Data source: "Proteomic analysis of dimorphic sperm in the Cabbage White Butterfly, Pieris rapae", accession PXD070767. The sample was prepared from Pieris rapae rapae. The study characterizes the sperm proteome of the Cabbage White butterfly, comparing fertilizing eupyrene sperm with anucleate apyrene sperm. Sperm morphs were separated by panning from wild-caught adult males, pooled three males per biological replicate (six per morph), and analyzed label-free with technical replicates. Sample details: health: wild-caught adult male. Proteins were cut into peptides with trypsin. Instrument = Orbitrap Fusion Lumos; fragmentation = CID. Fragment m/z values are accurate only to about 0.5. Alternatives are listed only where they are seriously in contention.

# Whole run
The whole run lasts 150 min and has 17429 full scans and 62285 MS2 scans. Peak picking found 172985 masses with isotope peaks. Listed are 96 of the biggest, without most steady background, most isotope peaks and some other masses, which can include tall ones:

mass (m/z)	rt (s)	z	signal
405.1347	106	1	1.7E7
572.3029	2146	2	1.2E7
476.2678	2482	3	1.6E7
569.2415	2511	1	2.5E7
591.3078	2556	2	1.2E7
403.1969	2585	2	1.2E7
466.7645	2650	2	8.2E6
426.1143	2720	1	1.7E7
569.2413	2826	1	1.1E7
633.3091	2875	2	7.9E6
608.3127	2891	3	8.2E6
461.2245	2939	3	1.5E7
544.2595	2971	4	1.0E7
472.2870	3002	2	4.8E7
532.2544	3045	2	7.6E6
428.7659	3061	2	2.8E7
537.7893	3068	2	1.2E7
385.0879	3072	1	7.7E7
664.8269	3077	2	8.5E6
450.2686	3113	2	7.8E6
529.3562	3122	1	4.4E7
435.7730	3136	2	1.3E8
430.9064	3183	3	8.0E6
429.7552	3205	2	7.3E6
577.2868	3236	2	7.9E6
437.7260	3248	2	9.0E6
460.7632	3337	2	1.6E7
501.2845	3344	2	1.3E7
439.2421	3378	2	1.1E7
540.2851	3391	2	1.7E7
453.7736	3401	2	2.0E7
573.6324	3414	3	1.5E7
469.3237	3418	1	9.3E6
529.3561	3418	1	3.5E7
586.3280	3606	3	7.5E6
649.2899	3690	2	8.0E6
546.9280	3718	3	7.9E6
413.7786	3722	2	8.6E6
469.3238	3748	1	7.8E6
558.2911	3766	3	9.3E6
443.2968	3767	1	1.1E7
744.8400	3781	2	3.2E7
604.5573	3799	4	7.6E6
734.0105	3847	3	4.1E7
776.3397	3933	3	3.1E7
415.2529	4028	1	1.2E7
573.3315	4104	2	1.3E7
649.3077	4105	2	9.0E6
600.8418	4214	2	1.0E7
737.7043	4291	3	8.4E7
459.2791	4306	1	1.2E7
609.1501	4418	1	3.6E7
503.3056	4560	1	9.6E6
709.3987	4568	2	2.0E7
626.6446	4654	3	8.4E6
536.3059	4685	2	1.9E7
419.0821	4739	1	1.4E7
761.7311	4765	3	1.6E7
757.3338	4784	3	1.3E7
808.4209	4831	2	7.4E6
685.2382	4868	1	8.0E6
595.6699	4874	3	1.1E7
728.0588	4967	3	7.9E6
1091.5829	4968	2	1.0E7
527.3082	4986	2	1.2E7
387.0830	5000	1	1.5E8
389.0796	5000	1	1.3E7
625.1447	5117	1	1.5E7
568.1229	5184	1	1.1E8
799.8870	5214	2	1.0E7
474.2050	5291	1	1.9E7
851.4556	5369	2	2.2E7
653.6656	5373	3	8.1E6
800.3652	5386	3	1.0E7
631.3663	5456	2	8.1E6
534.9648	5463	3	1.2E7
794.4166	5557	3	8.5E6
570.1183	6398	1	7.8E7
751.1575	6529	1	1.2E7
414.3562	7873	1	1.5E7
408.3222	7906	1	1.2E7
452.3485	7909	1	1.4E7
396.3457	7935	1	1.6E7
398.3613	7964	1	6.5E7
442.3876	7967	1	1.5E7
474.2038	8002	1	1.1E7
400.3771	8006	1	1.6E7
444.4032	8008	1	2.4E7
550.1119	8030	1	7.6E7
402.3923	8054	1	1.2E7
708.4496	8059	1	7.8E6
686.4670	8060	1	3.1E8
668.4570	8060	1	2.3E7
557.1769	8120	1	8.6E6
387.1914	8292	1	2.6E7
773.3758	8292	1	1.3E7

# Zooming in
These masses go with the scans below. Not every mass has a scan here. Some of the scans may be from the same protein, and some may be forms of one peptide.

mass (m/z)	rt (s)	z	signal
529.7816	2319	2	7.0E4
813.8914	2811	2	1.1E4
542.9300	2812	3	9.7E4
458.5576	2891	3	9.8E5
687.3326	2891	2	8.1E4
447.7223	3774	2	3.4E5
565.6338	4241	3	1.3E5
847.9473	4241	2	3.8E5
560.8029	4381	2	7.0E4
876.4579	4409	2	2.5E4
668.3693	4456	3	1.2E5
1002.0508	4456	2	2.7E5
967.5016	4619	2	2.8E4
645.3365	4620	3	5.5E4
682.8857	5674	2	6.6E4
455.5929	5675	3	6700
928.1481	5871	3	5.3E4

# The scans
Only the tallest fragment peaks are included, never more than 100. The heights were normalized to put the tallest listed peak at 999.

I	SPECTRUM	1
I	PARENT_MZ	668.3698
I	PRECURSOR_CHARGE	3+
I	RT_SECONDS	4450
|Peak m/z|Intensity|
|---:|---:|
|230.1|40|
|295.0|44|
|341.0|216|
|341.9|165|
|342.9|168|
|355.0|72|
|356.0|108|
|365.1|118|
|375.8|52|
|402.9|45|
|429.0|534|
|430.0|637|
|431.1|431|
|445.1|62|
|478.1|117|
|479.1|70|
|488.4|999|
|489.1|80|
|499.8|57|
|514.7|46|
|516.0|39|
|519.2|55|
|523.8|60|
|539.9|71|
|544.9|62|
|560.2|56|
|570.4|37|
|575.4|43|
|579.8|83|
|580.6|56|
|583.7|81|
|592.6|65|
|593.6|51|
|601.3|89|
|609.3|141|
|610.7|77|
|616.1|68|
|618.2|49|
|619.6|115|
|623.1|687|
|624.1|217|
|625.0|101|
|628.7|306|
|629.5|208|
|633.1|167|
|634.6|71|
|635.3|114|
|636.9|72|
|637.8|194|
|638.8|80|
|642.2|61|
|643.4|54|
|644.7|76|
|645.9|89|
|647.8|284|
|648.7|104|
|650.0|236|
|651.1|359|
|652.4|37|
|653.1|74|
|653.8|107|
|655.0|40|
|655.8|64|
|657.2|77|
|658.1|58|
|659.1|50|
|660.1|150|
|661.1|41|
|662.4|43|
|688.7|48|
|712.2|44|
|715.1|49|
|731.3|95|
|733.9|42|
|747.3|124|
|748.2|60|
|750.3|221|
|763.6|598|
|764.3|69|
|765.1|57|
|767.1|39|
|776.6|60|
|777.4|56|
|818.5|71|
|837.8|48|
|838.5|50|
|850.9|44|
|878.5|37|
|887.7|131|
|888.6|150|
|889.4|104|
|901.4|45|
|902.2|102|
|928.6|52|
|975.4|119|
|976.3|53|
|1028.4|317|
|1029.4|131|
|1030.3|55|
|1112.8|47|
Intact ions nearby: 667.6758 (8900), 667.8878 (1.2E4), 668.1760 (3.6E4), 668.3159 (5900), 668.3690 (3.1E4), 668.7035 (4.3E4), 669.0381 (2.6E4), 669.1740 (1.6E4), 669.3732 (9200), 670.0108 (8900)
Peak identities:
- y2, 230.1
- y7, 750.3
- y9, 975.4
- y9++, 488.4
- y10++, 544.9
- y12++, 628.7
- y15++, 763.6
- y17++, 901.4
- b3, 365.1
- b4, 478.1
- b7, 747.3
- b10, 1028.4
- b17++, 887.7
- y6-H2O, 635.3
- b7 M+1, 748.2
- y9 M+1, 976.3
- b10 M+1, 1029.4
Match: NSYLPATAPIPQPVKPVPN
Confidence: 0.99
Protein: Stabilizer of axonemal microtubules 1 (PIBRA_LOCUS6462, A0A9P0TI85, Pieris brassicae)

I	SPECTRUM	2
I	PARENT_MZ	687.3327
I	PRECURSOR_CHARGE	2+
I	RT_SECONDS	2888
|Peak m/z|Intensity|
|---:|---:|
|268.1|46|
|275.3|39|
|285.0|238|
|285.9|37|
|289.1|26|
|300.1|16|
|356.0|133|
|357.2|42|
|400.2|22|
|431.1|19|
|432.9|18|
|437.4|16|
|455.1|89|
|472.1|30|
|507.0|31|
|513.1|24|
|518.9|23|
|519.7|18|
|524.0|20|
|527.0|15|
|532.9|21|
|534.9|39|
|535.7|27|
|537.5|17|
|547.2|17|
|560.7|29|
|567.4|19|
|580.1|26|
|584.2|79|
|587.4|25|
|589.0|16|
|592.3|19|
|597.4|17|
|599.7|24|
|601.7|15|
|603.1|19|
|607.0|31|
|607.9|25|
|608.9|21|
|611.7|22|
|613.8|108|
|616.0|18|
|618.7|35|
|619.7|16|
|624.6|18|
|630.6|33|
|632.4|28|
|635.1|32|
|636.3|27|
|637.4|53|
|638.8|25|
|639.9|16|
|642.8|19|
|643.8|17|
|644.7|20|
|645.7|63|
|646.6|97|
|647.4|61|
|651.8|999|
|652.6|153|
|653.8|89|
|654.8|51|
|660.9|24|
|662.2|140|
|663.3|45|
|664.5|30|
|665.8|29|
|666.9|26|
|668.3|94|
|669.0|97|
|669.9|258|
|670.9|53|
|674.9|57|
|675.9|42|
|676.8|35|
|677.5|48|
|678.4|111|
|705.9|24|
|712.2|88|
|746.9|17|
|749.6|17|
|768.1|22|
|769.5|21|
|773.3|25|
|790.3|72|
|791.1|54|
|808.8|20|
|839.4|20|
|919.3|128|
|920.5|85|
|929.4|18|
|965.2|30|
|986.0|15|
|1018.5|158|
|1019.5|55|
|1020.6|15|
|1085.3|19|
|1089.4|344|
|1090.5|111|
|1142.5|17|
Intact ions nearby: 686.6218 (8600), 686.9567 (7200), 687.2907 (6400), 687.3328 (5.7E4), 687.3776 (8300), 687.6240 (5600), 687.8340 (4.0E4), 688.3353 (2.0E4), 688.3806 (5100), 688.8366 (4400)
Peak identities:
- y2, 289.1
- y5, 662.2
- y6, 790.3
- y7, 919.3
- y8, 1018.5
- y9, 1089.4
- y10++, 613.8
- b2, 285.0
- b3, 356.0
- b4, 455.1
- b5, 584.2
- b6, 712.2
- y6-NH3, 773.3
- precursor-H2O++, 678.4
- b3 M+1, 357.2
- y5 M+1, 663.3
- y7 M+1, 920.5
- y8 M+1, 1019.5
- y9 M+1, 1090.5
Match: FHAVEQPFENR
Confidence: 0.99
Protein: Stabilizer of axonemal microtubules 1 (PIBRA_LOCUS6462, A0A9P0TI85, Pieris brassicae)

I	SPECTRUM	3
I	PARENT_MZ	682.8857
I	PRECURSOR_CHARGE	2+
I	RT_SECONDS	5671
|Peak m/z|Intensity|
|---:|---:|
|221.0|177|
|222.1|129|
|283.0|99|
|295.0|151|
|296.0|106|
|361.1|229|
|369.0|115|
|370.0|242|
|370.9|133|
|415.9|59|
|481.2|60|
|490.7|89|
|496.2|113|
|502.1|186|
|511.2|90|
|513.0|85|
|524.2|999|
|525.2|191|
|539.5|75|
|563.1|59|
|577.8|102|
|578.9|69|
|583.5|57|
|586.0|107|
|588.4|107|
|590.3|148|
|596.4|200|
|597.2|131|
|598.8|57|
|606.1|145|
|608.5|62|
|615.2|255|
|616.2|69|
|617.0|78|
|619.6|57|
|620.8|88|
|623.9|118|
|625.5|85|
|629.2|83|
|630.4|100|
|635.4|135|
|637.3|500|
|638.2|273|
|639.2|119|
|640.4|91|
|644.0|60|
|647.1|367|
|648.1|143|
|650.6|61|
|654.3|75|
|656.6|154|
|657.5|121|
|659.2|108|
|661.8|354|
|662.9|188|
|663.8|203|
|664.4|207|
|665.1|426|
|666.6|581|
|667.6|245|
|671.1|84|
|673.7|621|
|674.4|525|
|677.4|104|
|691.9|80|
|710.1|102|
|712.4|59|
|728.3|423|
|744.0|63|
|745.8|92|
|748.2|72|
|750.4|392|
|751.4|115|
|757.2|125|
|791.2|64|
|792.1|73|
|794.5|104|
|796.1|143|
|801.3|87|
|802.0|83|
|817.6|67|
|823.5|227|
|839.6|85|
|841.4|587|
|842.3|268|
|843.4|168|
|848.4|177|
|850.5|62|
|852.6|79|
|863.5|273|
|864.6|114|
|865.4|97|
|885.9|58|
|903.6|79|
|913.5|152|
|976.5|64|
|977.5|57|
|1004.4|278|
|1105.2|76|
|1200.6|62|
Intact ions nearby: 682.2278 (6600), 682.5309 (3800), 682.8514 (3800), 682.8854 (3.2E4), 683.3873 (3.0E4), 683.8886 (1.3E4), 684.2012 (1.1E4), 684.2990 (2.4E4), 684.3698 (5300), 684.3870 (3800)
Peak identities:
- y3, 361.1
- y4, 524.2
- y5, 637.3
- y6, 750.4
- y7, 863.5
- y8, 976.5
- y11++, 654.3
- b5, 502.1
- b6, 615.2
- b7, 728.3
- b8, 841.4
- b9, 1004.4
- b11-H2O, 1200.6
- precursor-H2O++, 673.7
- y4 M+1, 525.2
- b6 M+1, 616.2
- y5 M+1, 638.2
- y6 M+1, 751.4
- b8 M+1, 842.3
- y7 M+1, 864.6
Match: GDTDLLLLYTLK
Confidence: 0.99
Protein: MICOS complex subunit MIC60 (PIBRA_LOCUS12772, A0A9P0TT87, Pieris brassicae)

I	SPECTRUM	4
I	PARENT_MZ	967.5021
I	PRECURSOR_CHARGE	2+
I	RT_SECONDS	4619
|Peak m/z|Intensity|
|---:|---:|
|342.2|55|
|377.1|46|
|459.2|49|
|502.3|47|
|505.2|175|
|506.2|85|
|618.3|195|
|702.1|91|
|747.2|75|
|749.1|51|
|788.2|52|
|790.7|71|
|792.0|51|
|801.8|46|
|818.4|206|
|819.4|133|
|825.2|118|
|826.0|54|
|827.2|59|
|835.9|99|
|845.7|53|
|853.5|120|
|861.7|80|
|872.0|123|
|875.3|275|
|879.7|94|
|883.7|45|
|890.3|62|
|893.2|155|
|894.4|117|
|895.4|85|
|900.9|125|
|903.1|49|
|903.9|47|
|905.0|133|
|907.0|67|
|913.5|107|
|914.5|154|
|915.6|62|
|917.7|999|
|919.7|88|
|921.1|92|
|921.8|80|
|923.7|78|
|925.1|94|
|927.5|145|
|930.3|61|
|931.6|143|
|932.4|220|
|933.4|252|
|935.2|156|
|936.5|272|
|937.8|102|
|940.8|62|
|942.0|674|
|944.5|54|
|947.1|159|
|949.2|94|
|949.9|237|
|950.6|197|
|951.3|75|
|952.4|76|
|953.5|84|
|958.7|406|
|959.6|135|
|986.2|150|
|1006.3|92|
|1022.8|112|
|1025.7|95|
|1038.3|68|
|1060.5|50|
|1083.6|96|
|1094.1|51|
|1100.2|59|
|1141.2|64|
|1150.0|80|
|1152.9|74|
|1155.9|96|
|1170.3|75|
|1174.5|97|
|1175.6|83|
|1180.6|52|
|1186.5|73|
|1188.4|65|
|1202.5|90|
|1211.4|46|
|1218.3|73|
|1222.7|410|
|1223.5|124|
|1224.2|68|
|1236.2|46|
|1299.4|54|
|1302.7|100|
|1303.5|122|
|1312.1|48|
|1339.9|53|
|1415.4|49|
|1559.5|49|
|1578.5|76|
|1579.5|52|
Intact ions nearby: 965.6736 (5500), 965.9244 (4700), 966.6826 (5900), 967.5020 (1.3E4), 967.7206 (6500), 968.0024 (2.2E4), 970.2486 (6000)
Peak identities:
- y3, 377.1
- y4, 505.2
- y5, 618.3
- y6, 747.2
- y7, 818.4
- y8, 931.6
- y9, 1060.5
- y10, 1174.5
- y11, 1302.7
- y8-H2O, 913.5
- y8-NH3, 914.5
- b4-NH3, 502.3
- precursor-H2O++, 958.7
- y7 M+1, 819.4
- y8-NH3 M+1, 915.6
- y10 M+1, 1175.6
Match: QVQYLQNEIAELQTTR
Confidence: 0.99
Protein: MICOS complex subunit MIC60 (PIBRA_LOCUS12772, A0A9P0TT87, Pieris brassicae)

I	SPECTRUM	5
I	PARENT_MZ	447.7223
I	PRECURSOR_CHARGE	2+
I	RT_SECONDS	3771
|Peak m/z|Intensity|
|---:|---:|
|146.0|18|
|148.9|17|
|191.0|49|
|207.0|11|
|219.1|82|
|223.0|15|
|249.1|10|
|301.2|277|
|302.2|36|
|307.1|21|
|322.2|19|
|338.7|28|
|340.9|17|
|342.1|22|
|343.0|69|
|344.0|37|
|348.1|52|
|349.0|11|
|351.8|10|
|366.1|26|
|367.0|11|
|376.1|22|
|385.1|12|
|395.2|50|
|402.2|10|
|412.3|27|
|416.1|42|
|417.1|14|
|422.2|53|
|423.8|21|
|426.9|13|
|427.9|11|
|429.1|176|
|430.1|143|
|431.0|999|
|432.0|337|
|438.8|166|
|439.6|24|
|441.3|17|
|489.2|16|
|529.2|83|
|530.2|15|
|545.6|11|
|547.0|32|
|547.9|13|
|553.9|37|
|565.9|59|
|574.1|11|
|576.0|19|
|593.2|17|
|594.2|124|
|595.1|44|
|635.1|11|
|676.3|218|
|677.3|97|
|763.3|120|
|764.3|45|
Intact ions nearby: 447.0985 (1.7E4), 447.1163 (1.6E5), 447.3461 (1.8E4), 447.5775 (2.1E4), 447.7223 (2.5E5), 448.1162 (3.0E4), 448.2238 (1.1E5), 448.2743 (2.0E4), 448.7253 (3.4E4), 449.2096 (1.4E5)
Peak identities:
- y3, 301.2
- y4, 416.1
- y5, 529.2
- y6, 676.3
- y6++, 338.7
- y7, 763.3
- b2, 219.1
- b3, 366.1
- b5, 594.2
- b3-H2O, 348.1
- a2, 191.0
- precursor-H2O++, 438.8
- y4 M+1, 417.1
- y5 M+1, 530.2
- b5 M+1, 595.1
- y6 M+1, 677.3
- y7 M+1, 764.3
Match: MSFLDPGK
Confidence: 0.99
Protein: Stabilizer of axonemal microtubules 1 (PIBRA_LOCUS6462, A0A9P0TI85, Pieris brassicae)

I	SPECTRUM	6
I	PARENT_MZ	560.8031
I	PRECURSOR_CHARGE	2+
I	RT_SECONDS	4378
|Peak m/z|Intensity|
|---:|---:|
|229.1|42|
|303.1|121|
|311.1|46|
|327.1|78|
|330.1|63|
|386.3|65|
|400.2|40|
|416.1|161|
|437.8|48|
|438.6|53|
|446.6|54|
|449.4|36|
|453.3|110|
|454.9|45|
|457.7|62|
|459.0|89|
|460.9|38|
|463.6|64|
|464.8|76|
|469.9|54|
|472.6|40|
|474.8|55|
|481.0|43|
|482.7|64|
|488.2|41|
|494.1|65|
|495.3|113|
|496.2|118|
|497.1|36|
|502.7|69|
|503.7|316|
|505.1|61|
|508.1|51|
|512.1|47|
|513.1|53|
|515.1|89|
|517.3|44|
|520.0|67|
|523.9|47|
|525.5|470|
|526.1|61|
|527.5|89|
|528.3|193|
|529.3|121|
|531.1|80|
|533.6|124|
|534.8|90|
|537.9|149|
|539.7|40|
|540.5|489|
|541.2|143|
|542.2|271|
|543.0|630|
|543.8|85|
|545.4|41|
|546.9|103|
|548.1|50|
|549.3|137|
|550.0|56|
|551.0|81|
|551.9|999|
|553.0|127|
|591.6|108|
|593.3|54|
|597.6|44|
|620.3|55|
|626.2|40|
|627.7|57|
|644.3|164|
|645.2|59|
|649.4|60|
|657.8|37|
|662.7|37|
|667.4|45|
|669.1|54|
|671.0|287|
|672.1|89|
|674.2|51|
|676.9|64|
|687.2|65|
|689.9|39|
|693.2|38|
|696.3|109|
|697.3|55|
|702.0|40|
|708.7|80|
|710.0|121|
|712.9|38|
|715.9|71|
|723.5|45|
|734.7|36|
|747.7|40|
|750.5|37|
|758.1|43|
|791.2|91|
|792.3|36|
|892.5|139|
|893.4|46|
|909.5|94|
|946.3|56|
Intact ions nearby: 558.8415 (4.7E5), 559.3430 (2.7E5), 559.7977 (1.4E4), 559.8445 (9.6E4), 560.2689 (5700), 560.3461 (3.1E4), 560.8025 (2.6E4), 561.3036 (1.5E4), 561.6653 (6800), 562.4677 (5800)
Peak identities:
- y2, 303.1
- y3, 416.1
- y4, 529.3
- y5, 644.3
- y7, 892.5
- b2, 229.1
- b3, 330.1
- precursor-H2O++, 551.9
- y5 M+1, 645.2
- y7 M+1, 893.4
Match: LDTFDIIQR
Confidence: 0.99
Protein: MICOS complex subunit MIC60 (PIBRA_LOCUS12772, A0A9P0TT87, Pieris brassicae)

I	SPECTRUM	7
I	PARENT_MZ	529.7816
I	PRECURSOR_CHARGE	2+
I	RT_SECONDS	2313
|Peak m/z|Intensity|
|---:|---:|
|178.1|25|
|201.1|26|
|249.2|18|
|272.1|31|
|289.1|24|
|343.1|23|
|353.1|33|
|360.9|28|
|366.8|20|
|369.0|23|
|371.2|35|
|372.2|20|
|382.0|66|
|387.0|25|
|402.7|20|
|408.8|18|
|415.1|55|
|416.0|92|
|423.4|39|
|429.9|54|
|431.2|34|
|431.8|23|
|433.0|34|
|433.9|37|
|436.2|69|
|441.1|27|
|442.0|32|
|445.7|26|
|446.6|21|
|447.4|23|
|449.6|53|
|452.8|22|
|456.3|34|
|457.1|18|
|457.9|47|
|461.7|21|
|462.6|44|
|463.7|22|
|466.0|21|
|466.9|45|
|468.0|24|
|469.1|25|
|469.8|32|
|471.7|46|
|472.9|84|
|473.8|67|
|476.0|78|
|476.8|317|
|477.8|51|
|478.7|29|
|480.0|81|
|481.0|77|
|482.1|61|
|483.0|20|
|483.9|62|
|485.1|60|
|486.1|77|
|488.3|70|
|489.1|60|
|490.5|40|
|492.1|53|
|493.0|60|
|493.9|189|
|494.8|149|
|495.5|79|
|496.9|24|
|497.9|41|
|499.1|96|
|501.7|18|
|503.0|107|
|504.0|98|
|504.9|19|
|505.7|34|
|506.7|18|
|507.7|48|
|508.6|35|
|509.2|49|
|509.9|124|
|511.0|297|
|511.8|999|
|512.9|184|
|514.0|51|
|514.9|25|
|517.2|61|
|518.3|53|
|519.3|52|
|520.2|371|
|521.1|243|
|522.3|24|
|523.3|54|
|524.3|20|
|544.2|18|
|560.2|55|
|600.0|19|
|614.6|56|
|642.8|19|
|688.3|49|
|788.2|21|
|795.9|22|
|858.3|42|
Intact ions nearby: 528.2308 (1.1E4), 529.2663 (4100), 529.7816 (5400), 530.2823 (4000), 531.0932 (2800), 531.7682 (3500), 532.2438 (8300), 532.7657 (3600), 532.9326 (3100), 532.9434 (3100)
Peak identities:
- y2, 289.1
- y5, 560.2
- y6, 688.3
- b2, 201.1
- b4, 371.2
- b5, 499.1
Match: SLAVQAEANR
Confidence: 0.95
Protein: MICOS complex subunit MIC60 (PIBRA_LOCUS12772, A0A9P0TT87, Pieris brassicae)

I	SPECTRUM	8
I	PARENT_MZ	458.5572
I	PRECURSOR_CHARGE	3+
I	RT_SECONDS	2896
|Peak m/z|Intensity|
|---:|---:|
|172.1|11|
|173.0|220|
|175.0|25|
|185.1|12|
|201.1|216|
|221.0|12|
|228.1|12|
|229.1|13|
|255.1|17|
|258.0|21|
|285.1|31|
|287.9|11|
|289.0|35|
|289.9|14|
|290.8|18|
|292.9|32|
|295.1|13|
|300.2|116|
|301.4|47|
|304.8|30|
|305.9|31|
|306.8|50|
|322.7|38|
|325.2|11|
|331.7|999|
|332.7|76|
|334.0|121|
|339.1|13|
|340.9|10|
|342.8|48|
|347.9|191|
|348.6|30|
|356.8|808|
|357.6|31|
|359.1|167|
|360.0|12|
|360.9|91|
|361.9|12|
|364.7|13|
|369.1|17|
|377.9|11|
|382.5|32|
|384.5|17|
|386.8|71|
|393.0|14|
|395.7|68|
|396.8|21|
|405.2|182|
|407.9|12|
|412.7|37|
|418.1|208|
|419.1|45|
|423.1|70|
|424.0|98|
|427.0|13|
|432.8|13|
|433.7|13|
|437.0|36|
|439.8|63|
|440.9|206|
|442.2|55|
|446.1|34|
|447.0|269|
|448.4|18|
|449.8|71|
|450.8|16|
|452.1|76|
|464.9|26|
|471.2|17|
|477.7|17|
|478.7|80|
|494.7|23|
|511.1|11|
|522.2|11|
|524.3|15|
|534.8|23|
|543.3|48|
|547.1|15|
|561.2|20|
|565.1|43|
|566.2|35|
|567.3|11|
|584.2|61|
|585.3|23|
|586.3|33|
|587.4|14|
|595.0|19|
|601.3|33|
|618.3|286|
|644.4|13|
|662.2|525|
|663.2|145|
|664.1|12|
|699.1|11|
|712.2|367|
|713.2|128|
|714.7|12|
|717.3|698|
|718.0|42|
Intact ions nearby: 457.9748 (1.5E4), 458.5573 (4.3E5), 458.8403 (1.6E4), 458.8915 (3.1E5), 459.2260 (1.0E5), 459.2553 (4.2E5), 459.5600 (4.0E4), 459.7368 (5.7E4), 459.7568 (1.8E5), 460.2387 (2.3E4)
The same neutral mass as scan 2, in a different charge state and at about the same time. Recurring here: that scan's b2, b5, b6, y2 and y5.
Peak identities:
- y1, 175.0
- y2, 289.0
- y3, 418.1
- y4, 565.1
- y5, 662.2
- y5++, 331.7
- b2, 285.1
- b5, 584.2
- b6, 712.2
- b6++, 356.8
- b7++, 405.2
- b8++, 478.7
- y3 M+1, 419.1
- b5 M+1, 585.3
- y5 M+1, 663.2
- b6 M+1, 713.2
Match: FHAVEQPFENR
Confidence: 0.99
Protein: Stabilizer of axonemal microtubules 1 (PIBRA_LOCUS6462, A0A9P0TI85, Pieris brassicae)

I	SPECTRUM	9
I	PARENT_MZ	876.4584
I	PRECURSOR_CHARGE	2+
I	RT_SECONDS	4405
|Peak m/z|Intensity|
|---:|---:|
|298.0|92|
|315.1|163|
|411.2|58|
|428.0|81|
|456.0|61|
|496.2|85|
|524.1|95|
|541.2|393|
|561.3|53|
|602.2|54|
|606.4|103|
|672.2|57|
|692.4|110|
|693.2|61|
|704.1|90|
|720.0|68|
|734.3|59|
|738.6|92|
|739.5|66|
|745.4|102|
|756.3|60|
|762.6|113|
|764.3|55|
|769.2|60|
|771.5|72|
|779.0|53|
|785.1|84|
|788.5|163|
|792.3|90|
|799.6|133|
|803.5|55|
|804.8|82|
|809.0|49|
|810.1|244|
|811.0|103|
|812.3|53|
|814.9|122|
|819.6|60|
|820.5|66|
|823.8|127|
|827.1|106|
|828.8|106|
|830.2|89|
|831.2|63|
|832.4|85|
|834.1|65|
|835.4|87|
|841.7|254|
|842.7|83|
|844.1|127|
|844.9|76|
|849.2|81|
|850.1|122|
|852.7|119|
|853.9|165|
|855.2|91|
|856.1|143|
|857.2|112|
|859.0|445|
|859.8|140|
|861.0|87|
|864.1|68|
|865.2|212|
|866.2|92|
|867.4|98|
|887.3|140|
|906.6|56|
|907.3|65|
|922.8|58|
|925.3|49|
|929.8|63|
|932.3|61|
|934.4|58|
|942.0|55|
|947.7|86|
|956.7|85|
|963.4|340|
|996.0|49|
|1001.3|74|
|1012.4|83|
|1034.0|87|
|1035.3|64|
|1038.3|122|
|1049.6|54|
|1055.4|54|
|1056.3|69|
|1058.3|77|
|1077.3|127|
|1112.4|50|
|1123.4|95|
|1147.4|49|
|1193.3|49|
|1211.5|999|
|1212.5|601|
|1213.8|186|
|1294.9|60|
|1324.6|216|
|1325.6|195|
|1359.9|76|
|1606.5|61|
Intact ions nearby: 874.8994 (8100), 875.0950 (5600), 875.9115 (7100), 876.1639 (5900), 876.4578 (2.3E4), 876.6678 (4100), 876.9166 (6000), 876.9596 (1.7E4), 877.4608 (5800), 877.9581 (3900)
Peak identities:
- y6, 602.2
- y8, 830.2
- y9, 887.3
- y12, 1211.5
- y12++, 606.4
- y13, 1324.6
- b2, 315.1
- b3, 428.0
- b4, 541.2
- b7, 865.2
- y8-H2O, 812.3
- b6-H2O, 734.3
- precursor-H2O++, 867.4
- b7 M+1, 866.2
- y12 M+1, 1212.5
- y13 M+1, 1325.6
Match: (cam)-C(cam)PILPNIGNNPVTASK
Confidence: 0.40
Other contenders: anything else (0.60)
Protein: Stabilizer of axonemal microtubules 1 (PIBRA_LOCUS6462, A0A9P0TI85, Pieris brassicae), if the peptide is right

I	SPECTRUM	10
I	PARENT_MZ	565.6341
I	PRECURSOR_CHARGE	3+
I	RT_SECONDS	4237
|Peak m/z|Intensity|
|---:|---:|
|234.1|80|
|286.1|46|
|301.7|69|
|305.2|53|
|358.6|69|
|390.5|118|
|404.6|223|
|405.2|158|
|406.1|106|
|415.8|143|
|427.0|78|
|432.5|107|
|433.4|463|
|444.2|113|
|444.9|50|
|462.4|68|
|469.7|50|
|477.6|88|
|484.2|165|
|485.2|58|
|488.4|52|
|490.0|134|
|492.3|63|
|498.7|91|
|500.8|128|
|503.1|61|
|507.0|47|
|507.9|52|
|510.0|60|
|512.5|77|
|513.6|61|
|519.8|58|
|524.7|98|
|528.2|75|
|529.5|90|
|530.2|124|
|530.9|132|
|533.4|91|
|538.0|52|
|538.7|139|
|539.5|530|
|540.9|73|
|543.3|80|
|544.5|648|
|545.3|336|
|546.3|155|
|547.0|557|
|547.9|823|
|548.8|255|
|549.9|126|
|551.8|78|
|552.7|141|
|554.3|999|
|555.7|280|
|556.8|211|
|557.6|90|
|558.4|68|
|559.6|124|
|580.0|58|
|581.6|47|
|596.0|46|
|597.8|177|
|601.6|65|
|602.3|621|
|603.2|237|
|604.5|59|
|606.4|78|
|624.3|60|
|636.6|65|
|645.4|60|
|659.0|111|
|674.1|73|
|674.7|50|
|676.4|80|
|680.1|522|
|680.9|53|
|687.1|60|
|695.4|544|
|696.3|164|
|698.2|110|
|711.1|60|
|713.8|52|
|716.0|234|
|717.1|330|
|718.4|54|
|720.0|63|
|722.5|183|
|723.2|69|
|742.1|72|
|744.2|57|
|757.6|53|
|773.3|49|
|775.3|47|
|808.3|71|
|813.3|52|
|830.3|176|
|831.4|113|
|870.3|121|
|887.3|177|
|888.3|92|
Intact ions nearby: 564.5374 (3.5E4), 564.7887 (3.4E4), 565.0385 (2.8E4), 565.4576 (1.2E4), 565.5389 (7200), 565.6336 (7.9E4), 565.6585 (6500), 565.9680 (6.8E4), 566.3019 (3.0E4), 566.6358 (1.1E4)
Peak identities:
- y2, 234.1
- y3, 305.2
- y6, 602.3
- y8, 830.3
- y8++, 415.8
- y9, 887.3
- y9++, 444.2
- y10++, 500.8
- b4, 484.2
- b6, 695.4
- b7, 808.3
- b8++, 433.4
- b10++, 547.0
- y7-H2O, 698.2
- precursor-H2O+++, 559.6
- b4 M+1, 485.2
- y6 M+1, 603.2
- b6 M+1, 696.3
- y8 M+1, 831.4
- y9 M+1, 888.3
Match: C(cam)PILPNIGNNPVTASK
Confidence: 0.99
Protein: Stabilizer of axonemal microtubules 1 (PIBRA_LOCUS6462, A0A9P0TI85, Pieris brassicae)

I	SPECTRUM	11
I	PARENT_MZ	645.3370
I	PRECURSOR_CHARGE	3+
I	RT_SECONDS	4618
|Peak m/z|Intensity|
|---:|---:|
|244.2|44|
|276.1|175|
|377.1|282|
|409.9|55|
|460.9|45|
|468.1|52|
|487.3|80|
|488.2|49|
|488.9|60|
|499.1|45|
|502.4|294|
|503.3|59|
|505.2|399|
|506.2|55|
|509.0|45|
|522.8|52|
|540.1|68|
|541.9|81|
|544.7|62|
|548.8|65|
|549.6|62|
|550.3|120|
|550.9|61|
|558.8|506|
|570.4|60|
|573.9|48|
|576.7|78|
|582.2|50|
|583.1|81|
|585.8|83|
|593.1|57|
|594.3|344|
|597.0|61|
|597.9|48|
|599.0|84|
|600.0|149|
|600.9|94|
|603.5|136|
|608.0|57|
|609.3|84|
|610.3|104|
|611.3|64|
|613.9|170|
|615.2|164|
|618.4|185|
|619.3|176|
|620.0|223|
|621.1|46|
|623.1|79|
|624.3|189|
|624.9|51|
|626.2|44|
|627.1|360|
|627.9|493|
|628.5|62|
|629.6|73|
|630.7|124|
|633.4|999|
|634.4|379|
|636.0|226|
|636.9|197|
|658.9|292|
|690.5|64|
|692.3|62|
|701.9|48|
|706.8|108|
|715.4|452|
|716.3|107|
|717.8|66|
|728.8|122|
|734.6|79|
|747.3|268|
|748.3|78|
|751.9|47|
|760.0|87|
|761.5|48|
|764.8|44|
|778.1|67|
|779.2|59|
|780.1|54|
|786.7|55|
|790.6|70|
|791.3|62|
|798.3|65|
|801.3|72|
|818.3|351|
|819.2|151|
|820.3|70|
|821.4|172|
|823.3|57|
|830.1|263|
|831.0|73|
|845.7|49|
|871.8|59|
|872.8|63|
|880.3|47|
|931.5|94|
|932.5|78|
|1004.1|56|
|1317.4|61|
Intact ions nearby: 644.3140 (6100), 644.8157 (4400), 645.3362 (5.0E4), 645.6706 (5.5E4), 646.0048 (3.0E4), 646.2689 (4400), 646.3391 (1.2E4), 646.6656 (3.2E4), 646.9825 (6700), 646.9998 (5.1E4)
Same neutral mass as scan 4, in a different charge state and at about the same time. The peaks in common include that scan's y3, y4, y5, y6, y7 and y8.
Peak identities:
- y2, 276.1
- y3, 377.1
- y4, 505.2
- y5, 618.4
- y6, 747.3
- y7, 818.3
- y8, 931.5
- b8++, 502.4
- b9++, 558.8
- b10++, 594.3
- b11++, 658.9
- b12++, 715.4
- b14++, 830.1
- y7-NH3, 801.3
- b5-NH3, 615.2
- y4 M+1, 506.2
- y6 M+1, 748.3
- y7 M+1, 819.2
Match: QVQYLQNEIAELQTTR
Confidence: 0.99
Protein: MICOS complex subunit MIC60 (PIBRA_LOCUS12772, A0A9P0TT87, Pieris brassicae)

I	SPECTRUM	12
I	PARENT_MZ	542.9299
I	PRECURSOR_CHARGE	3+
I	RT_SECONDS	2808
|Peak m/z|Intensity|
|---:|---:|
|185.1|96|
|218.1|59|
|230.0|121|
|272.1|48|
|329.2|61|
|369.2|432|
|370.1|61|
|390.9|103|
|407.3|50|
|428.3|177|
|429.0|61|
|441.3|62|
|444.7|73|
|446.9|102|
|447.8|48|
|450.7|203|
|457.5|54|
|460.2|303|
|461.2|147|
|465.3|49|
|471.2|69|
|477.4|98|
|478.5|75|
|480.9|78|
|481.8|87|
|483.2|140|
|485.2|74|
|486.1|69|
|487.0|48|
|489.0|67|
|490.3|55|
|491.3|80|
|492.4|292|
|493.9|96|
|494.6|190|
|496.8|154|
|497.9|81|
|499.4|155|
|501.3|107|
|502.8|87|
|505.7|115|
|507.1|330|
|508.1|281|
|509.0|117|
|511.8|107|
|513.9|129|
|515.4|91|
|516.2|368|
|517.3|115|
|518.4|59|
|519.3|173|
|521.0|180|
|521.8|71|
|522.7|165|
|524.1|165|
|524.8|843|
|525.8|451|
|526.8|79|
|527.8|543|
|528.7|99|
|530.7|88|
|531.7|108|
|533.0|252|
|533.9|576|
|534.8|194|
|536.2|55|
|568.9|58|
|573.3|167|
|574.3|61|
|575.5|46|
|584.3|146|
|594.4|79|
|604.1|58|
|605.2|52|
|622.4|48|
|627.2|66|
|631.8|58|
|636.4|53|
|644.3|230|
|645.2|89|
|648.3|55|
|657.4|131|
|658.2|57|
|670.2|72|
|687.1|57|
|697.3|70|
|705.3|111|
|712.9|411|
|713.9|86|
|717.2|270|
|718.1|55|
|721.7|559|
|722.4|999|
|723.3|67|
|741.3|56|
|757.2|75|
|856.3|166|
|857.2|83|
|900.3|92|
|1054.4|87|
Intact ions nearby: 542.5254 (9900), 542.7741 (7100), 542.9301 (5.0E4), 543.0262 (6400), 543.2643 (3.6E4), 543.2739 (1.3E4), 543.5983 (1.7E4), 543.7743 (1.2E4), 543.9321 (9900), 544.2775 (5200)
Peak identities:
- y2, 218.1
- y4, 460.2
- y5, 573.3
- y6, 644.3
- y11++, 657.4
- y12++, 721.7
- y12+++, 481.8
- b2, 185.1
- b7++, 428.3
- b8++, 492.4
- b9, 1054.4
- b9++, 527.8
- b10++, 584.3
- b12++, 705.3
- y3-H2O, 329.2
- y12-H2O++, 712.9
- b8-H2O++, 483.2
- y5 M+1, 574.3
- y6 M+1, 645.2
Match: AIEC(cam)HDEQAIIEAK
Confidence: 0.99
Protein: MICOS complex subunit MIC60 (PIBRA_LOCUS12772, A0A9P0TT87, Pieris brassicae)

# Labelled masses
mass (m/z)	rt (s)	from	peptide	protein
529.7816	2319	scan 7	SLAVQAEANR	MICOS complex subunit MIC60 (A0A9P0TT87)
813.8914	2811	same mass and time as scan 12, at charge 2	AIEC(cam)HDEQAIIEAK	MICOS complex subunit MIC60 (A0A9P0TT87)
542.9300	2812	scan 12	AIEC(cam)HDEQAIIEAK	MICOS complex subunit MIC60 (A0A9P0TT87)
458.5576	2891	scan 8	FHAVEQPFENR	Stabilizer of axonemal microtubules 1 (A0A9P0TI85)
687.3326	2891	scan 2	FHAVEQPFENR	Stabilizer of axonemal microtubules 1 (A0A9P0TI85)
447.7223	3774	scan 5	MSFLDPGK	Stabilizer of axonemal microtubules 1 (A0A9P0TI85)
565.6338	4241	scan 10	C(cam)PILPNIGNNPVTASK	Stabilizer of axonemal microtubules 1 (A0A9P0TI85)
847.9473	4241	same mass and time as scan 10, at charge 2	C(cam)PILPNIGNNPVTASK	Stabilizer of axonemal microtubules 1 (A0A9P0TI85)
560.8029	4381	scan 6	LDTFDIIQR	MICOS complex subunit MIC60 (A0A9P0TT87)
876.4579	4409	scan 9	(cam)-C(cam)PILPNIGNNPVTASK (only a guess)	Stabilizer of axonemal microtubules 1 (A0A9P0TI85), if the peptide is right
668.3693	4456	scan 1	NSYLPATAPIPQPVKPVPN	Stabilizer of axonemal microtubules 1 (A0A9P0TI85)
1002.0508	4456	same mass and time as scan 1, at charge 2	NSYLPATAPIPQPVKPVPN	Stabilizer of axonemal microtubules 1 (A0A9P0TI85)
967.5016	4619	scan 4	QVQYLQNEIAELQTTR	MICOS complex subunit MIC60 (A0A9P0TT87)
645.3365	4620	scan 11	QVQYLQNEIAELQTTR	MICOS complex subunit MIC60 (A0A9P0TT87)
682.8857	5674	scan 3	GDTDLLLLYTLK	MICOS complex subunit MIC60 (A0A9P0TT87)
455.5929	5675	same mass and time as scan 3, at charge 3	GDTDLLLLYTLK	MICOS complex subunit MIC60 (A0A9P0TT87)
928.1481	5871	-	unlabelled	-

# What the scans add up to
- Scans 1, 2, 5, 8 and 10: 4 peptides of Stabilizer of axonemal microtubules 1 (PIBRA_LOCUS6462, A0A9P0TI85, Pieris brassicae). These scans cover residues 272-287, 297-315, 384-394 and 399-406 of its 493 residues. Scan 9 may belong here too.
- Scans 3, 4, 6, 7, 11 and 12: 5 peptides of MICOS complex subunit MIC60 (PIBRA_LOCUS12772, A0A9P0TT87, Pieris brassicae). These scans cover residues 363-390, 397-410, 430-439 and 638-646 of its 706 residues.